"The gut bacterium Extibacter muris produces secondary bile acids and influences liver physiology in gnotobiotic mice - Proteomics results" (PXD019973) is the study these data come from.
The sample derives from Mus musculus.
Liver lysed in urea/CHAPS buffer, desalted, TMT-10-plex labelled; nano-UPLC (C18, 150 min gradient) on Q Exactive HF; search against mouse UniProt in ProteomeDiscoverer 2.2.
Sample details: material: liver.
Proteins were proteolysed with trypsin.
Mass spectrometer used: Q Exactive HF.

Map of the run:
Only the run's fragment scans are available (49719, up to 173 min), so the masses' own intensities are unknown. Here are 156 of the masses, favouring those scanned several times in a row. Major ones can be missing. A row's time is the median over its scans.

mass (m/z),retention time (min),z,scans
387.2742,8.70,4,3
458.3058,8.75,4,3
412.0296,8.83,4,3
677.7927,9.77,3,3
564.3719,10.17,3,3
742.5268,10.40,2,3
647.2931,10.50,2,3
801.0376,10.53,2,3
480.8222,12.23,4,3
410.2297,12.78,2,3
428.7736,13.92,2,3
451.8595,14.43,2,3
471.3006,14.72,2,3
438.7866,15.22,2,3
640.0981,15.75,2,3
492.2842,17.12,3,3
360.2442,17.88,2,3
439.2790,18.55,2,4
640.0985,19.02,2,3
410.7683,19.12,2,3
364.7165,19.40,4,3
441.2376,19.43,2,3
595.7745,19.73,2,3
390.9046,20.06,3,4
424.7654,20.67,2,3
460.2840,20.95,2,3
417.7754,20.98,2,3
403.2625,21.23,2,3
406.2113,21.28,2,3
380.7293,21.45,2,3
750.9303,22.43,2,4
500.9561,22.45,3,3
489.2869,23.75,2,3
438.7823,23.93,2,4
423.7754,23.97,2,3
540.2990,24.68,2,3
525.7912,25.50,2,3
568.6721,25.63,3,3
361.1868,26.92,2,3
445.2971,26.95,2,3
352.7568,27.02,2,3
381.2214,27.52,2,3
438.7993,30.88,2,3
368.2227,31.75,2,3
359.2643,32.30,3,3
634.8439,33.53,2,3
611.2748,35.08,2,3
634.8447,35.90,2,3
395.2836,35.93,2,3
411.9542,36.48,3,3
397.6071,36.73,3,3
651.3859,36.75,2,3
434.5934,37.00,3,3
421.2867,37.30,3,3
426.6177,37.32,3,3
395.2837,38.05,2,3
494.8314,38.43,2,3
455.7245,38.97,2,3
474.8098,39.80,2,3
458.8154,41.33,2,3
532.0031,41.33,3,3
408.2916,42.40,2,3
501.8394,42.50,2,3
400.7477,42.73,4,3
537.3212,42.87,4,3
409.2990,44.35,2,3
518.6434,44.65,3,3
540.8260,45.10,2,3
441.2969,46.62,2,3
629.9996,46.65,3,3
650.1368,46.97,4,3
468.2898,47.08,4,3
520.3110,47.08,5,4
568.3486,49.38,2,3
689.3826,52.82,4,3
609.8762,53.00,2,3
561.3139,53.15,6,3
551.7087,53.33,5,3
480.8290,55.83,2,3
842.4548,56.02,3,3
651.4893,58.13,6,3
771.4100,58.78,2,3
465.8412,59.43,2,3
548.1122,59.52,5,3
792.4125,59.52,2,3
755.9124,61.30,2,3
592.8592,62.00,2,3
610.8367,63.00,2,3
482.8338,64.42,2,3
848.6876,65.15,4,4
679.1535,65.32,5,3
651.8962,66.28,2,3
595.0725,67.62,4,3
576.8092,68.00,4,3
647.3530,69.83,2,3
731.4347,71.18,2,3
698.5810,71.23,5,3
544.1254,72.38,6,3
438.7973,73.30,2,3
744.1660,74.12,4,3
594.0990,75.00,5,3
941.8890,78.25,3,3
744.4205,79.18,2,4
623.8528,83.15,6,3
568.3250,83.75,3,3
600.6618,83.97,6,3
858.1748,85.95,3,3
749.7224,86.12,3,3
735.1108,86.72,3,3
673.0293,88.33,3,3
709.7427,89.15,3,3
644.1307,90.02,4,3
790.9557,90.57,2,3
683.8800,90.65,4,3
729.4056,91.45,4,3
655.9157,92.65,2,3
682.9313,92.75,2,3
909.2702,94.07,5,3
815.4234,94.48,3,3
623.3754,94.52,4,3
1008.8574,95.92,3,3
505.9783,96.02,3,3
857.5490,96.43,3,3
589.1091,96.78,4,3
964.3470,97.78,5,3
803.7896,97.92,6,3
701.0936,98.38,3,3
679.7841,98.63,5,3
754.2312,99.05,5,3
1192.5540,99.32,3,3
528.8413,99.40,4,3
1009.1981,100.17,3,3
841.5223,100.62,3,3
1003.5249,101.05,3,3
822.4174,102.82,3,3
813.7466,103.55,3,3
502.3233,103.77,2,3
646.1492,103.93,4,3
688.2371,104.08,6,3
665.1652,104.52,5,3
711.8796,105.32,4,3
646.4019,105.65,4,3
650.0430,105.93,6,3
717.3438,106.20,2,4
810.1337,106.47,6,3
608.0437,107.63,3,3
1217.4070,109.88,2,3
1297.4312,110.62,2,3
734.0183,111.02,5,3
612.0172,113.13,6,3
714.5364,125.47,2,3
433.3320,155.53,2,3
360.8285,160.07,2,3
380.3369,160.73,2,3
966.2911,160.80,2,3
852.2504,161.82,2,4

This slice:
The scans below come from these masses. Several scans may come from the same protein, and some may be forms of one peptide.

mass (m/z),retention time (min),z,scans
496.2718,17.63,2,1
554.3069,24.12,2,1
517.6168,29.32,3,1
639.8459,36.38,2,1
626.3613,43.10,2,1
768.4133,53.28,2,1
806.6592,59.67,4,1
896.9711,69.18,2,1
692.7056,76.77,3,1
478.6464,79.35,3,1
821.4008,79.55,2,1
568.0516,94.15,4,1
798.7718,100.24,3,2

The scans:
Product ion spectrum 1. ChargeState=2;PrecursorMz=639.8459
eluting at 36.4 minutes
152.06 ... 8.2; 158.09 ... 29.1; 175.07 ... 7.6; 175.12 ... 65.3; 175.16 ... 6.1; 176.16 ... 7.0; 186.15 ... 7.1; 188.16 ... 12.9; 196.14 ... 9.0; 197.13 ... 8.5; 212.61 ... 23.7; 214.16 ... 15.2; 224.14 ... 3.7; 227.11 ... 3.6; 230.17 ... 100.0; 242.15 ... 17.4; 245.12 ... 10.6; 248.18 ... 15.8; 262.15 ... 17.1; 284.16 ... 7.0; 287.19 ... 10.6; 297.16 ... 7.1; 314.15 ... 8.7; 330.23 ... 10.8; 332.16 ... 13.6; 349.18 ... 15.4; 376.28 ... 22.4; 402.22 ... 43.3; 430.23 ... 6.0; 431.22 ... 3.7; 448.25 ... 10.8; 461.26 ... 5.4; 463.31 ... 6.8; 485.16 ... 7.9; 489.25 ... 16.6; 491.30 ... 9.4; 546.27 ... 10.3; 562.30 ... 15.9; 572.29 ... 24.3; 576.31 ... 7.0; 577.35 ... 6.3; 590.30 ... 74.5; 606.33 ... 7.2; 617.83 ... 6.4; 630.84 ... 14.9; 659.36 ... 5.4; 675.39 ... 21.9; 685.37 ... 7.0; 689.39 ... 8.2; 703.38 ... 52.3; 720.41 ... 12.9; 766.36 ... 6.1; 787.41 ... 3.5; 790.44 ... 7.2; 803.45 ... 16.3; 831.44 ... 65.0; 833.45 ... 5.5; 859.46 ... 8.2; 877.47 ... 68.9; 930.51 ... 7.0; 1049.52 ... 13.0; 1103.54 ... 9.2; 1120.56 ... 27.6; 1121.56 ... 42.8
Matched peaks: 158.09 (y1-17) | 175.07 (internal SS) | 175.12 (y1) | 214.16 (internal LQ-28) | 230.17 (whole tag) | 242.15 (internal LQ) | 245.12 (y2-17) | 262.15 (y2) | 287.19 (b1) | 332.16 (y3-17) | 349.18 (y3) | 402.22 (b2) | 430.23 (internal STLQ) | 431.22 (y4-17) | 448.25 (y4) | 461.26 (a3) | 489.25 (b3) | 562.30 (a4) | 572.29 (b4-18) | 576.31 (y5) | 590.30 (b4) | 630.84 (p-18(2+)) | 675.39 (a5) | 685.37 (b5-18) | 689.39 (y6) | 703.38 (b5) | 790.44 (y7) | 803.45 (a6) | 831.44 (b6) | 859.46 (y8-18) | 877.47 (y8) | 930.51 (b7)
Plausible peptides:
  (+229.16)-GDSTLQVSSR: confident, 99%
From: Protein LYRIC (Mtdh, Q80WJ7)

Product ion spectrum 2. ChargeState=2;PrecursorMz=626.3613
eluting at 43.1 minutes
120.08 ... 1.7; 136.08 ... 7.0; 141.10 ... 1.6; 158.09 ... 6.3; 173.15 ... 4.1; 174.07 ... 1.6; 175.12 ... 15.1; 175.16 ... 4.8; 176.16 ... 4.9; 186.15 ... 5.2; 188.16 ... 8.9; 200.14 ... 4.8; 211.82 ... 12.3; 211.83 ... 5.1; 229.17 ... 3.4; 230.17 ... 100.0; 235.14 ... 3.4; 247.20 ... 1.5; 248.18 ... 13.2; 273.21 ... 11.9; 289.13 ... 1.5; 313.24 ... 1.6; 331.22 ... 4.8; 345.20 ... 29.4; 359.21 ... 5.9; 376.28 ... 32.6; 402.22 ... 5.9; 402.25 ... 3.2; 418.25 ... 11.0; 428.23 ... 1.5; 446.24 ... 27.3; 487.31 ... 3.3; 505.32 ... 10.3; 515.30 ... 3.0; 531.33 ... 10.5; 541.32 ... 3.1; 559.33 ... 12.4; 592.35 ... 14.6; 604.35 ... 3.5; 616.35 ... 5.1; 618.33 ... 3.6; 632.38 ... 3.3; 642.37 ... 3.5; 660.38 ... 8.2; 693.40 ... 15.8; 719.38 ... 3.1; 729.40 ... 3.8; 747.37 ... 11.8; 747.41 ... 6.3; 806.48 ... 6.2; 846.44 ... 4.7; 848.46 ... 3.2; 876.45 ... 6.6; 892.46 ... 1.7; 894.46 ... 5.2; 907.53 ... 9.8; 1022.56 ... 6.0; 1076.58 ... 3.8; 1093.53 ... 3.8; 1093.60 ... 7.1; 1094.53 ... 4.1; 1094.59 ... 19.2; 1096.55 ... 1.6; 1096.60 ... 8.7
Matched peaks: 230.17 (whole tag) | 345.20 (b1) | 376.28 (y1) | 418.25 (a2) | 428.23 (b2-18) | 446.24 (b2) | 487.31 (y2-18) | 505.32 (y2) | 531.33 (a3) | 541.32 (b3-18) | 559.33 (b3) | 592.35 (y3) | 632.38 (a4) | 642.37 (b4-18) | 660.38 (b4) | 693.40 (y4) | 729.40 (b5-18) | 747.41 (b5) | 806.48 (y5) | 848.46 (a6) | 876.45 (b6) | 907.53 (y6)
Plausible peptides:
  (+229.16)-DTLTSEK(+229.16): confident, 99%
From: Calcyclin-binding protein (Cacybp, Q9CXW3)

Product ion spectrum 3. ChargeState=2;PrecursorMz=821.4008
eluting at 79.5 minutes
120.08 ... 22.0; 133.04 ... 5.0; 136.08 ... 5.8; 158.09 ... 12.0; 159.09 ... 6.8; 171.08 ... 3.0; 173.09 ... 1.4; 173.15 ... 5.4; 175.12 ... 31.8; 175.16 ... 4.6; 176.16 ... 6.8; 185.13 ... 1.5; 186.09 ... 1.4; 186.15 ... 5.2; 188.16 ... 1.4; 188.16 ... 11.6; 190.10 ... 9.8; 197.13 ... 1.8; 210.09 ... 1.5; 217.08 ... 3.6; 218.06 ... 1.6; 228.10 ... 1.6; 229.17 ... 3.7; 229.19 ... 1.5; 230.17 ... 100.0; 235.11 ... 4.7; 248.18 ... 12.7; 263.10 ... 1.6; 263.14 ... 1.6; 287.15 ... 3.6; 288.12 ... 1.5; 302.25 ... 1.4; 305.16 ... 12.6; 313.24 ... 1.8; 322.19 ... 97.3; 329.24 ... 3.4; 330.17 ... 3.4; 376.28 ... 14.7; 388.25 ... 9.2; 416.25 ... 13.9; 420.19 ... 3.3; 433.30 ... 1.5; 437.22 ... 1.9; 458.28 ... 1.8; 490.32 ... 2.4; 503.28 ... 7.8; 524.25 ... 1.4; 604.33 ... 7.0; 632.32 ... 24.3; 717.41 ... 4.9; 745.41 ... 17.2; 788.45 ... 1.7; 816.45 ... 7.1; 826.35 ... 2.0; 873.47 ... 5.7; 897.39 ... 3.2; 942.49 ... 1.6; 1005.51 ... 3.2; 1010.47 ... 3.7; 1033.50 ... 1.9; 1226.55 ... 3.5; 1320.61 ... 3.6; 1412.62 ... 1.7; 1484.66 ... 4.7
Matched peaks: 120.08 (immonium F) | 133.04 (immonium C(cam)) | 158.09 (y1-17) | 159.09 (immonium W) | 173.09 (internal TA) | 175.12 (y1) | 185.13 (internal LA) | 217.08 (internal SE) | 218.06 (internal GC(+57.02)) | 230.17 (whole tag) | 235.11 (internal DF-28) | 263.10 (internal DF) | 288.12 (internal TAD) | 305.16 (y2-17) | 322.19 (y2) | 330.17 (internal SEL) | 388.25 (a1) | 416.25 (b1) | 420.19 (y3-17) | 437.22 (y3) | 503.28 (b2) | 604.33 (a3) | 632.32 (b3) | 717.41 (a4) | 745.41 (b4) | 788.45 (a5) | 816.45 (b5) | 826.35 (y7) | 873.47 (b6) | 897.39 (y8) | 1005.51 (a7) | 1010.47 (y9) | 1033.50 (b7) | 1226.55 (y11) | 1320.61 (b10)
Plausible peptides:
  (+229.16)-WSELAGC(+57.02)TADFR: confident, 99%
From: Vesicular integral-membrane protein VIP36 (Lman2, Q9DBH5)

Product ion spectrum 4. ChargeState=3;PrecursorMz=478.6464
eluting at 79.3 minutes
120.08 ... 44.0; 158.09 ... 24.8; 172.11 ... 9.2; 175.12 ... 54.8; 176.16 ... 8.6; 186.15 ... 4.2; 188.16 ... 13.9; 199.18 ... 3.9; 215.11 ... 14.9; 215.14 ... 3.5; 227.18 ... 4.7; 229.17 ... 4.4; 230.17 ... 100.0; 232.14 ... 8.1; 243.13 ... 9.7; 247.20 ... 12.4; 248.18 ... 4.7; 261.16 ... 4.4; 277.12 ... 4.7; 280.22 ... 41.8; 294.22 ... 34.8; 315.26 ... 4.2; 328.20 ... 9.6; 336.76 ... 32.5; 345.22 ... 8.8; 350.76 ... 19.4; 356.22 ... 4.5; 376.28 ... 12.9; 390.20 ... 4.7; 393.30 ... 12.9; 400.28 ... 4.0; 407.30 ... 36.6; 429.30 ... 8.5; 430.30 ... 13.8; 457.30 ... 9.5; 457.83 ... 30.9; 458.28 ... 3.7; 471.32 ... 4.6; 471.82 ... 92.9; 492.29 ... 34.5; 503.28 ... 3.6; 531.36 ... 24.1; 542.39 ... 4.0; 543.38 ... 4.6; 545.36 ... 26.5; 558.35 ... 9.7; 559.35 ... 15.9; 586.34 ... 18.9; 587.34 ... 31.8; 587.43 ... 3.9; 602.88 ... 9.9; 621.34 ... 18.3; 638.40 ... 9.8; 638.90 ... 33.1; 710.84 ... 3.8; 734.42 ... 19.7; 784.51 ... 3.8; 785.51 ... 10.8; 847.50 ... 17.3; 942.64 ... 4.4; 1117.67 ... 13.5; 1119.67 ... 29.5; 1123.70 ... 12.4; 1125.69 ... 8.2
Matched peaks: 120.08 (immonium F) | 158.09 (y1-17) | 175.12 (y1) | 199.18 (internal IL-28) | 215.11 (y2-17) | 215.14 (internal LE-28) | 227.18 (internal IL) | 230.17 (whole tag) | 232.14 (y2) | 243.13 (internal LE) | 261.16 (internal FL) | 277.12 (internal EF) | 294.22 (b1(2+)) | 328.20 (y3-17) | 345.22 (y3) | 350.76 (b2(2+)) | 356.22 (internal ILE) | 390.20 (internal LEF) | 407.30 (b3(2+)) | 471.82 (b4(2+)) | 492.29 (y4) | 503.28 (internal ILEF) | 545.36 (b5(2+)) | 587.43 (b1) | 621.34 (y5) | 734.42 (y6) | 847.50 (y7) | 942.64 (b4)
Plausible peptides:
  (+229.16)-K(+229.16)ILEFLGR: confident, 99%
From: Sulfotransferase 1A1 (Sult1a1, P52840)

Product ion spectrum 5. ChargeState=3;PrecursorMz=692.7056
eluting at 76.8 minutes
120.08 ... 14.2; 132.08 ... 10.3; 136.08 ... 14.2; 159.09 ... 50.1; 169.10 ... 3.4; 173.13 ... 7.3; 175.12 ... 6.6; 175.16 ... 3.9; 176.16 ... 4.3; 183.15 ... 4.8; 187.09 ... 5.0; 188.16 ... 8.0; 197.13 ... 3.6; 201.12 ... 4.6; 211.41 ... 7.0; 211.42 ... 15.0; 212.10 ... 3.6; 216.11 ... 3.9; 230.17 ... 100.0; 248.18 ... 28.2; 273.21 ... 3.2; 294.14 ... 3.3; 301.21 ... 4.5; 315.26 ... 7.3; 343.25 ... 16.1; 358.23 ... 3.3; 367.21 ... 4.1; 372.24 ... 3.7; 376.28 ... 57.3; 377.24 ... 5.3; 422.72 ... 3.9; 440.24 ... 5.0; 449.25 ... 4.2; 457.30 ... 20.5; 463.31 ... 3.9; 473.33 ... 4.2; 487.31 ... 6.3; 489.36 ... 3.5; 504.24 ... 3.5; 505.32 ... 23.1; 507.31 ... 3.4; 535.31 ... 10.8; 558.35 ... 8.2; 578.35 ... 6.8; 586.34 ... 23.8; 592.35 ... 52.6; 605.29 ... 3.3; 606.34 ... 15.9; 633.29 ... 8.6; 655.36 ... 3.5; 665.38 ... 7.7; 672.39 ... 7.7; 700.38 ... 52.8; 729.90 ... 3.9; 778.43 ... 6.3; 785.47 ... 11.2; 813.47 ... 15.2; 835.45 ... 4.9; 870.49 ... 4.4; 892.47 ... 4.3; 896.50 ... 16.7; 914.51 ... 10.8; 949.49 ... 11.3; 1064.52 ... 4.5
Matched peaks: 159.09 (immonium W) | 173.13 (internal TV-28) | 201.12 (internal TV) | 230.17 (whole tag) | 315.26 (a1) | 343.25 (b1) | 376.28 (y1) | 457.30 (b2) | 487.31 (y2-18) | 505.32 (y2) | 558.35 (a3) | 586.34 (b3) | 592.35 (y3) | 672.39 (a4) | 700.38 (b4) | 778.43 (y4) | 785.47 (a5) | 813.47 (b5) | 835.45 (y5) | 892.47 (y6) | 896.50 (b6-18) | 914.51 (b6) | 949.49 (y7)
Plausible peptides:
  (+229.16)-LNENLTVNGGGWSEK(+229.16): probable, 90%
From: Protein LYRIC (Mtdh, Q80WJ7)

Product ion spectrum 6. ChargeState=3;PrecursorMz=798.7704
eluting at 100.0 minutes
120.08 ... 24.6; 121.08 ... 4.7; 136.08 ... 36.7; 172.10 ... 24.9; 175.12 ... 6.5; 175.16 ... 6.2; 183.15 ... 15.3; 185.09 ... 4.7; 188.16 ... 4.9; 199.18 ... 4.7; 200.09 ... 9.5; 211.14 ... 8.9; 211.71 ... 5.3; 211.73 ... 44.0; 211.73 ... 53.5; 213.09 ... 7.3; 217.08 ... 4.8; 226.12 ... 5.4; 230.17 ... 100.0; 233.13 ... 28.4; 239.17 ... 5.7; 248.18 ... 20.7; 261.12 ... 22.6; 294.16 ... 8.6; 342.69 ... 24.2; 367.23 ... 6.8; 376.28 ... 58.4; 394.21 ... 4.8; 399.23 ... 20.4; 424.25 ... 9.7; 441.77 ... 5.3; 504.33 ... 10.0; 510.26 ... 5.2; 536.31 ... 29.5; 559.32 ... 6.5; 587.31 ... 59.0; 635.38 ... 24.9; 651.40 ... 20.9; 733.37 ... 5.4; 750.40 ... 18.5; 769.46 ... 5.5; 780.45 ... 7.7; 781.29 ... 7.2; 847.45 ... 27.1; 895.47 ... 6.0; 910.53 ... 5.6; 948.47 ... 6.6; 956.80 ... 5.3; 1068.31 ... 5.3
Matched peaks: 120.08 (immonium F) | 136.08 (immonium Y) | 183.15 (internal PL-28) | 185.09 (internal PD-28) | 211.14 (internal PL) | 213.09 (internal PD) | 230.17 (whole tag) | 233.13 (internal YP-28) | 261.12 (internal YP) | 294.16 (b3(2+)) | 342.69 (b4(2+)) | 367.23 (b1) | 376.28 (y1) | 399.23 (b5(2+)) | 424.25 (b2) | 536.31 (y2) | 559.32 (a3) | 587.31 (b3) | 635.38 (y3) | 733.37 (y4-17) | 750.40 (y4) | 847.45 (y5) | 910.53 (b6)
Plausible peptides:
  (+229.16)-HGYPLILYDVFPDVC(+57.02)K(+229.16): confident, 99%
From: 3-hydroxyisobutyrate dehydrogenase, mitochondrial (Hibadh, Q99L13)

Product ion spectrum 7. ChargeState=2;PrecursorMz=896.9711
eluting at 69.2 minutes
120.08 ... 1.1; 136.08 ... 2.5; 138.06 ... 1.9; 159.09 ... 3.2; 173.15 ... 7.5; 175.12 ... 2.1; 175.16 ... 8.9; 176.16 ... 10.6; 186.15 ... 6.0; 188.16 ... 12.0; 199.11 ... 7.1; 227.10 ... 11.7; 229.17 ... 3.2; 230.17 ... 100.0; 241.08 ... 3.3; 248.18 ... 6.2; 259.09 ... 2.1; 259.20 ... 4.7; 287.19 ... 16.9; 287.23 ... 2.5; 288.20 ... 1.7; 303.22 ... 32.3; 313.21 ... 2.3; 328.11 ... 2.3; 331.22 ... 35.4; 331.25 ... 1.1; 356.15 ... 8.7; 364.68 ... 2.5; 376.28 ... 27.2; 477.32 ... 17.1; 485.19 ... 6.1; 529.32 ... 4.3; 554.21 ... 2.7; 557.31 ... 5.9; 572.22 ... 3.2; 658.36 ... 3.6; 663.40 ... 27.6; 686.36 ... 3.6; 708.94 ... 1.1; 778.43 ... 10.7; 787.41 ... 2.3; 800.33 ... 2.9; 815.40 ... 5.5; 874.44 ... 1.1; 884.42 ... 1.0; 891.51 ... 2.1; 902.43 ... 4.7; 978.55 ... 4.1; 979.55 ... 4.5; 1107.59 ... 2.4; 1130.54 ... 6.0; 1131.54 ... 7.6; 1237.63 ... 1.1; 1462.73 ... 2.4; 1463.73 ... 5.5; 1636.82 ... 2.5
Matched peaks: 159.09 (immonium W) | 199.11 (internal PE-28) | 227.10 (internal PE) | 230.17 (whole tag) | 241.08 (internal EE-18) | 259.09 (internal EE) | 303.22 (a1) | 331.22 (b1) | 356.15 (internal PEE) | 376.28 (y1) | 477.32 (y2) | 485.19 (internal PEEE) | 529.32 (a3) | 557.31 (b3) | 572.22 (internal PEEES) | 658.36 (a4) | 663.40 (y3) | 686.36 (b4) | 778.43 (y4) | 787.41 (a5) | 815.40 (b5) | 874.44 (a6) | 884.42 (b6-18) | 891.51 (y5) | 902.43 (b6) | 978.55 (y6) | 979.55 (y6 M+1) | 1107.59 (y7) | 1130.54 (b8) | 1131.54 (b8 M+1) | 1462.73 (y10)
Plausible peptides:
  (+229.16)-TPEEESIDWTK(+229.16): confident, 99%
From: Vesicular integral-membrane protein VIP36 (Lman2, Q9DBH5)

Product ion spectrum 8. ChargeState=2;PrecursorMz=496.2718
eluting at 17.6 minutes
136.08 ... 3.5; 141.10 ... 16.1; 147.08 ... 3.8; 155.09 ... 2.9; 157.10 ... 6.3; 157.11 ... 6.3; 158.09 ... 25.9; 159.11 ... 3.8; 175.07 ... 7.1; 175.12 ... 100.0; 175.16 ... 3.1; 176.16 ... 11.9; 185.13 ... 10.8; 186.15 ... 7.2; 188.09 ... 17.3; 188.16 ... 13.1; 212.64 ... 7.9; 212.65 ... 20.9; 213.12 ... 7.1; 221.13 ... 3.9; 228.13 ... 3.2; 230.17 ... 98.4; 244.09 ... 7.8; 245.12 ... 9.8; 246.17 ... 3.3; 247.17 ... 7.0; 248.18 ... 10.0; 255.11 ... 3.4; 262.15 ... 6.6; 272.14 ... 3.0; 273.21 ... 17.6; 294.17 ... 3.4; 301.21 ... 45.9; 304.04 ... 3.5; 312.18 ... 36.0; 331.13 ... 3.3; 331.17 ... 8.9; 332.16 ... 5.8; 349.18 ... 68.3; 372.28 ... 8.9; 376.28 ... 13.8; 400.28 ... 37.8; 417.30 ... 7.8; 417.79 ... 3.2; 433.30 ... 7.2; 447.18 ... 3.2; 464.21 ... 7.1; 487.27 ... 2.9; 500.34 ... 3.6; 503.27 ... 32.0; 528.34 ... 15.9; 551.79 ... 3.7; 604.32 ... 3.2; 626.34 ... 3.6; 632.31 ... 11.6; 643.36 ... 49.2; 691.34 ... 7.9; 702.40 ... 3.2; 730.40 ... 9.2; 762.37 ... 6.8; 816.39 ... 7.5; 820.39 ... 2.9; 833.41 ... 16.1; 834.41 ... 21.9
Matched peaks: 147.08 (internal SS-28) | 157.11 (y1-18) | 158.09 (y1-17) | 175.07 (internal SS) | 175.12 (y1) | 228.13 (internal VQ) | 230.17 (whole tag) | 244.09 (internal QN(+0.98)) | 245.12 (y2-17) | 262.15 (y2) | 273.21 (a1) | 301.21 (b1) | 331.13 (internal QN(+0.98)S) | 331.17 (y3-18) | 332.16 (y3-17) | 349.18 (y3) | 372.28 (a2) | 400.28 (b2) | 447.18 (y4-17) | 464.21 (y4) | 487.27 (p-18(2+)) | 500.34 (a3) | 528.34 (b3) | 626.34 (b4-17) | 643.36 (b4) | 691.34 (y6) | 702.40 (a5) | 730.40 (b5)
Plausible peptides:
  (+229.16)-AVQN(+0.98)SSR: confident, 99%
From: Protein LYRIC (Mtdh, Q80WJ7)

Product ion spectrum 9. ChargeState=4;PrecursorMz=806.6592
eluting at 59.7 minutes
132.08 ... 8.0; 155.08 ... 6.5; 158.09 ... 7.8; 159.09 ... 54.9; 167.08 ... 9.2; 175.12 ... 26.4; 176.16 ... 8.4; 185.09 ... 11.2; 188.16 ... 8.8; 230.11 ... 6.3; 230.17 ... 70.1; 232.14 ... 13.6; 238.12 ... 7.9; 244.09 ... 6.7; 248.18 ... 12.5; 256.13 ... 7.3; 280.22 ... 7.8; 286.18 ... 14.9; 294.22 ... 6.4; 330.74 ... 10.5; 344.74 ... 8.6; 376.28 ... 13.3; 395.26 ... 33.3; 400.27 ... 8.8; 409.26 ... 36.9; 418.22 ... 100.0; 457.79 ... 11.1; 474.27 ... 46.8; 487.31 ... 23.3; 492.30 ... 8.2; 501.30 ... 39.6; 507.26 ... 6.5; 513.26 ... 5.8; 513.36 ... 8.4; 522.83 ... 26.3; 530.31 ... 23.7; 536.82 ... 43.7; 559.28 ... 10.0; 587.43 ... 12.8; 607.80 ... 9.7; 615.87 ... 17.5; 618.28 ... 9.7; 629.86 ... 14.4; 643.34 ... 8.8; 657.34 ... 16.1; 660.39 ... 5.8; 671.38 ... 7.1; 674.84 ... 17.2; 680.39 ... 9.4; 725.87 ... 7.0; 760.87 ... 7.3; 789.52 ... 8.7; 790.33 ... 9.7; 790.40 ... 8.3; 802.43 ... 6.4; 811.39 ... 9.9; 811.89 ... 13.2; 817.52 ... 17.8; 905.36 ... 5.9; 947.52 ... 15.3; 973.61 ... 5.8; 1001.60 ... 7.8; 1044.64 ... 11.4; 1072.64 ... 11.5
Matched peaks: 158.09 (y1-17) | 159.09 (immonium W) | 167.08 (internal PS-18) | 175.12 (y1) | 185.09 (internal PS) | 230.11 (internal TQ) | 230.17 (whole tag) | 232.14 (y2) | 238.12 (internal PSA-18) | 244.09 (internal QD) | 256.13 (internal PSA) | 294.22 (b1(2+)) | 344.74 (b2(2+)) | 409.26 (b3(2+)) | 418.22 (y3) | 457.79 (b4(2+)) | 474.27 (y6(2+)) | 492.30 (b5-18(2+)) | 501.30 (b5(2+)) | 530.31 (internal N(+0.98)GK(+229.16)) | 536.82 (b6(2+)) | 587.43 (b1) | 629.86 (b7(2+)) | 671.38 (b8-18(2+)) | 674.84 (y10(2+)) | 680.39 (b8(2+)) | 760.87 (y12(2+)) | 789.52 (a3) | 811.39 (y13(2+)) | 811.89 (y13(2+) M+1) | 817.52 (b3) | 947.52 (y6) | 973.61 (a5) | 1001.60 (b5) | 1044.64 (a6) | 1072.64 (b6)
Plausible peptides:
  (+229.16)-K(+229.16)TEPSAWTQDTGDTNAN(+0.98)GK(+229.16)DWGR: confident, 98%
From: Protein LYRIC (Mtdh, Q80WJ7)

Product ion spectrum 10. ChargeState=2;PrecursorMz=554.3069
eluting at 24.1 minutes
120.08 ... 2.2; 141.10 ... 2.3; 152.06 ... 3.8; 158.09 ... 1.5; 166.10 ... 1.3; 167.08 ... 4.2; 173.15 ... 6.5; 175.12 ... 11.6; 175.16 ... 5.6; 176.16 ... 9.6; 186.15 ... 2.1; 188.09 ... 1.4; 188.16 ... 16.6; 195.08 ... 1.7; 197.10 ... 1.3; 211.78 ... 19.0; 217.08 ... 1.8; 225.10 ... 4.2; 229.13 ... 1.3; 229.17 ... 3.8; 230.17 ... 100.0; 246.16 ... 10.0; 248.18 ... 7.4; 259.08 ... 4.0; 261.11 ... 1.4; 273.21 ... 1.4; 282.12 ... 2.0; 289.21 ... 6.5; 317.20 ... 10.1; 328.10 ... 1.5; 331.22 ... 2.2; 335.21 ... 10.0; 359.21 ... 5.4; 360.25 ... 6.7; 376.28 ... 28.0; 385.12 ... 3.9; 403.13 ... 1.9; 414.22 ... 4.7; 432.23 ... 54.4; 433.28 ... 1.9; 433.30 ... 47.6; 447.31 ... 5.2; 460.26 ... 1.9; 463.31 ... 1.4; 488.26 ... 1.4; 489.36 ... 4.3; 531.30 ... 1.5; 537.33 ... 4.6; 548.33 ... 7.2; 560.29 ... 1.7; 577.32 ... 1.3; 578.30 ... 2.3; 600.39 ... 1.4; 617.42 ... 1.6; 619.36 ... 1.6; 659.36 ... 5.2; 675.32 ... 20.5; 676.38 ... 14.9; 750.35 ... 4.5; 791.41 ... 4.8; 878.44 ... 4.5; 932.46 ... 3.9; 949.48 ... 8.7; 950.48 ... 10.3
Matched peaks: none
Plausible peptides: no peptide assigned

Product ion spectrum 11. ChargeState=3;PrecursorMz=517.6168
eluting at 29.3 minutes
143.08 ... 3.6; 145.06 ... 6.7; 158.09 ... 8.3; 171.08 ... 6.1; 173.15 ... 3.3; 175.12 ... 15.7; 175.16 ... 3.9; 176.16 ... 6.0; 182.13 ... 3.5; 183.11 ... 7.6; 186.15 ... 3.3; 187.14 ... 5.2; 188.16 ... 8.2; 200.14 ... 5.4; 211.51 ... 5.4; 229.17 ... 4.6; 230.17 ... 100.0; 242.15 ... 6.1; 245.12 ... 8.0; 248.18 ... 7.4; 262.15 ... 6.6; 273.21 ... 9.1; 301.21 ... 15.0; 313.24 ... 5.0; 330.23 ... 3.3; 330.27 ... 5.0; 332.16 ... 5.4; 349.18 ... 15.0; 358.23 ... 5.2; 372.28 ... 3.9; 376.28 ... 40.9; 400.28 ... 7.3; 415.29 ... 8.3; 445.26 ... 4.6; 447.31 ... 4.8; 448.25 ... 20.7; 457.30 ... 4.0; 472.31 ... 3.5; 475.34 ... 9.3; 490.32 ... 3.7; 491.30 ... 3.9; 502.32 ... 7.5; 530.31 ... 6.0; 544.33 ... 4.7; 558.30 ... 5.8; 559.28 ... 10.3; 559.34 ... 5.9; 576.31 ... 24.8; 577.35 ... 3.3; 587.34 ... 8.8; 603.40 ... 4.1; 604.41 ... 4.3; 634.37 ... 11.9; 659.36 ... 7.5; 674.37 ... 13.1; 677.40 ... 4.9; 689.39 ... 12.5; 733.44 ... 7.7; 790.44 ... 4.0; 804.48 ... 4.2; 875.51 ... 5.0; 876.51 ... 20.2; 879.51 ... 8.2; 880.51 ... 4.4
Compared with scan 1, the neutral mass is about 272.15 Da heavier. Shared peaks include scan 1's y1, y2, y3, y4, y5, y6 and y7. Shifted by that mass: scan 1's b1 to 559.34 (b4 here), b2 to 674.37 (b5 here).
Matched peaks: 145.06 (b2) | 158.09 (y1-17) | 175.12 (y1) | 230.17 (whole tag) | 245.12 (y2-17) | 262.15 (y2) | 332.16 (y3-17) | 349.18 (y3) | 448.25 (y4) | 472.31 (internal GK(+229.16)G) | 502.32 (b3) | 530.31 (internal K(+229.16)GD) | 558.30 (y5-18) | 559.28 (y5-17) | 559.34 (b4) | 576.31 (y5) | 587.34 (internal GK(+229.16)GD) | 674.37 (b5) | 689.39 (y6) | 790.44 (y7)
Plausible peptides:
  SGK(+229.16)GDSTLQVSSR: confident, 99%
From: Protein LYRIC (Mtdh, Q80WJ7)

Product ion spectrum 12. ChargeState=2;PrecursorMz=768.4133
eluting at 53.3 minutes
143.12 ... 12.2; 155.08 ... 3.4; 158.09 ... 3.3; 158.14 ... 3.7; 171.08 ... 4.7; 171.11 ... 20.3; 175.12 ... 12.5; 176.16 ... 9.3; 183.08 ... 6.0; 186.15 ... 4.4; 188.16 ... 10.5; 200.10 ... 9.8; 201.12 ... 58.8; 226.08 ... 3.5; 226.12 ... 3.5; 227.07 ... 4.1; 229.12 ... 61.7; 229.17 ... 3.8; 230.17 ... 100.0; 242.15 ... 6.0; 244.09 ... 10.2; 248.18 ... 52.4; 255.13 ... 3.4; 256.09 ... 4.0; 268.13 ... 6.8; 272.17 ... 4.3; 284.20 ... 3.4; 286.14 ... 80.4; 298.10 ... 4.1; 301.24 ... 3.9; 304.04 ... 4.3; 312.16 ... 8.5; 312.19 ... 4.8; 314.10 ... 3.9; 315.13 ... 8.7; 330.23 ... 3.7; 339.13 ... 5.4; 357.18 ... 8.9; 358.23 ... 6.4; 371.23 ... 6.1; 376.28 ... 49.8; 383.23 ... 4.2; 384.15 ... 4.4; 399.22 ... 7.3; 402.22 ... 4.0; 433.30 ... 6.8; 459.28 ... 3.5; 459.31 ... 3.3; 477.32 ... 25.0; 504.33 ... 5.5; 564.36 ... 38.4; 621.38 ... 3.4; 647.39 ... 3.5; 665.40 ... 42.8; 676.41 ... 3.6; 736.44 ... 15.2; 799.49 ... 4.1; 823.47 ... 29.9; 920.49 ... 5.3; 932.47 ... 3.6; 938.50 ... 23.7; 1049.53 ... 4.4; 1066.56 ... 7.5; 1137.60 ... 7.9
Matched peaks: 143.12 (internal LG-28) | 171.11 (internal LG) | 200.10 (internal AQ) | 201.12 (a2) | 229.12 (b2) | 230.17 (whole tag) | 242.15 (internal GLA) | 244.09 (internal QD) | 268.13 (b3-18) | 284.20 (internal LGL) | 286.14 (b3) | 315.13 (internal AQD) | 371.23 (a4) | 376.28 (y1) | 399.22 (b4) | 459.31 (y2-18) | 477.32 (y2) | 564.36 (y3) | 647.39 (y4-18) | 665.40 (y4) | 736.44 (y5) | 823.47 (y6) | 920.49 (y7-18) | 938.50 (y7) | 1049.53 (y8-17) | 1066.56 (y8) | 1137.60 (y9)
Plausible peptides:
  DLGLAQDSATSTK(+229.16): confident, 99%
From: 3-hydroxyisobutyrate dehydrogenase, mitochondrial (Hibadh, Q99L13)

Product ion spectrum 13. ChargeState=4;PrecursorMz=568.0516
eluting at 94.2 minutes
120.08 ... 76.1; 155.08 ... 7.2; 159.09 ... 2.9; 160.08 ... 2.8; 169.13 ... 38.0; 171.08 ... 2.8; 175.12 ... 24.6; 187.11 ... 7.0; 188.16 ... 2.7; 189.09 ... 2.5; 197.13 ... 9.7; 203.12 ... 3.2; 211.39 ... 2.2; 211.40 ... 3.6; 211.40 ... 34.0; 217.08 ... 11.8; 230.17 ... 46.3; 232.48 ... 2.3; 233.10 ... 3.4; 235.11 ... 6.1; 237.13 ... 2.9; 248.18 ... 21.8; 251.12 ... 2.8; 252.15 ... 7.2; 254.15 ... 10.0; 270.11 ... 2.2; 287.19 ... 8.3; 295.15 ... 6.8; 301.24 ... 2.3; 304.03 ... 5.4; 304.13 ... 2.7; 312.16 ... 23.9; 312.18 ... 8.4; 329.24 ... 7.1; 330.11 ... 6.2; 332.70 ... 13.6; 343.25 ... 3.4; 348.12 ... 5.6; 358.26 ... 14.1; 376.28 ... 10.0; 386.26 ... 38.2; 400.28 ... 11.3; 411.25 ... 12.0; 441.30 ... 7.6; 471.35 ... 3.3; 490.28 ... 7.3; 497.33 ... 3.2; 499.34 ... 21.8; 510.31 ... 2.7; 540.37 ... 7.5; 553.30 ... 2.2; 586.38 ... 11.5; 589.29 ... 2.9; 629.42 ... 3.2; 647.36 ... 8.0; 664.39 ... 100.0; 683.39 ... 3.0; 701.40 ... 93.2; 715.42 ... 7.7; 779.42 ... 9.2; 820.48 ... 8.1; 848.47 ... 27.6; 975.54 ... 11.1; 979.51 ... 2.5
Matched peaks: 120.08 (immonium F) | 155.08 (internal PG) | 169.13 (internal VP-28) | 175.12 (y1) | 189.09 (internal TD-28) | 197.13 (internal VP) | 217.08 (internal TD) | 230.17 (whole tag) | 233.10 (internal MT) | 237.13 (internal VH) | 254.15 (internal PGV) | 270.11 (internal DPG) | 287.19 (b1) | 295.15 (y2-17) | 312.16 (internal DVP) | 312.18 (y2) | 330.11 (internal MTD-18) | 332.70 (y6(2+)) | 348.12 (internal MTD) | 358.26 (a2) | 386.26 (b2) | 411.25 (y3) | 471.35 (a3) | 490.28 (internal PGVVH) | 499.34 (b3) | 510.31 (y4) | 586.38 (b4) | 647.36 (y6-17) | 664.39 (y6) | 683.39 (b5-18) | 701.40 (b5) | 779.42 (y7) | 820.48 (a6) | 848.47 (b6) | 975.54 (y9) | 979.51 (b7)
Plausible peptides:
  (+229.16)-GVLSDFMTDVPVDPGVVHR: confident, 99%
From: Tumor protein D54 (Tpd52l2, Q9CYZ2)

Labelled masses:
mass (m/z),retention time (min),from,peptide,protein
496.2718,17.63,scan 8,(+229.16)-AVQN(+0.98)SSR,Mtdh
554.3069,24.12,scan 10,unknown,-
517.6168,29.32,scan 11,SGK(+229.16)GDSTLQVSSR,Mtdh
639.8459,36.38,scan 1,(+229.16)-GDSTLQVSSR,Mtdh
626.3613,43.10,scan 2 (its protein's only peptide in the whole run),(+229.16)-DTLTSEK(+229.16),Cacybp (rests on one peptide)
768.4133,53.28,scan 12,DLGLAQDSATSTK(+229.16),Hibadh
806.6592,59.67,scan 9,(+229.16)-K(+229.16)TEPSAWTQDTGDTNAN(+0.98)GK(+229.16)DWGR,Mtdh
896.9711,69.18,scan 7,(+229.16)-TPEEESIDWTK(+229.16),Lman2
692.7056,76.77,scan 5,(+229.16)-LNENLTVNGGGWSEK(+229.16),Mtdh
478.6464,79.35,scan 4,(+229.16)-K(+229.16)ILEFLGR,Sult1a1
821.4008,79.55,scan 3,(+229.16)-WSELAGC(+57.02)TADFR,Lman2
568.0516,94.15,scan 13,(+229.16)-GVLSDFMTDVPVDPGVVHR,Tpd52l2
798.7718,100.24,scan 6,(+229.16)-HGYPLILYDVFPDVC(+57.02)K(+229.16),Hibadh

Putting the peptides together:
- Scans 1, 5, 8, 9 and 11: 5 peptides of Protein LYRIC (Mtdh, Q80WJ7). These scans cover residues 174-180, 261-288 and 313-335 of its 579 residues.
- Scans 3 and 7: 2 peptides of Vesicular integral-membrane protein VIP36 (Lman2, Q9DBH5). These scans cover residues 198-209 and 283-293 of its 358 residues.
- Scans 6 and 12: 2 peptides of 3-hydroxyisobutyrate dehydrogenase, mitochondrial (Hibadh, Q99L13). These scans cover residues 60-75 and 284-296 of its 335 residues.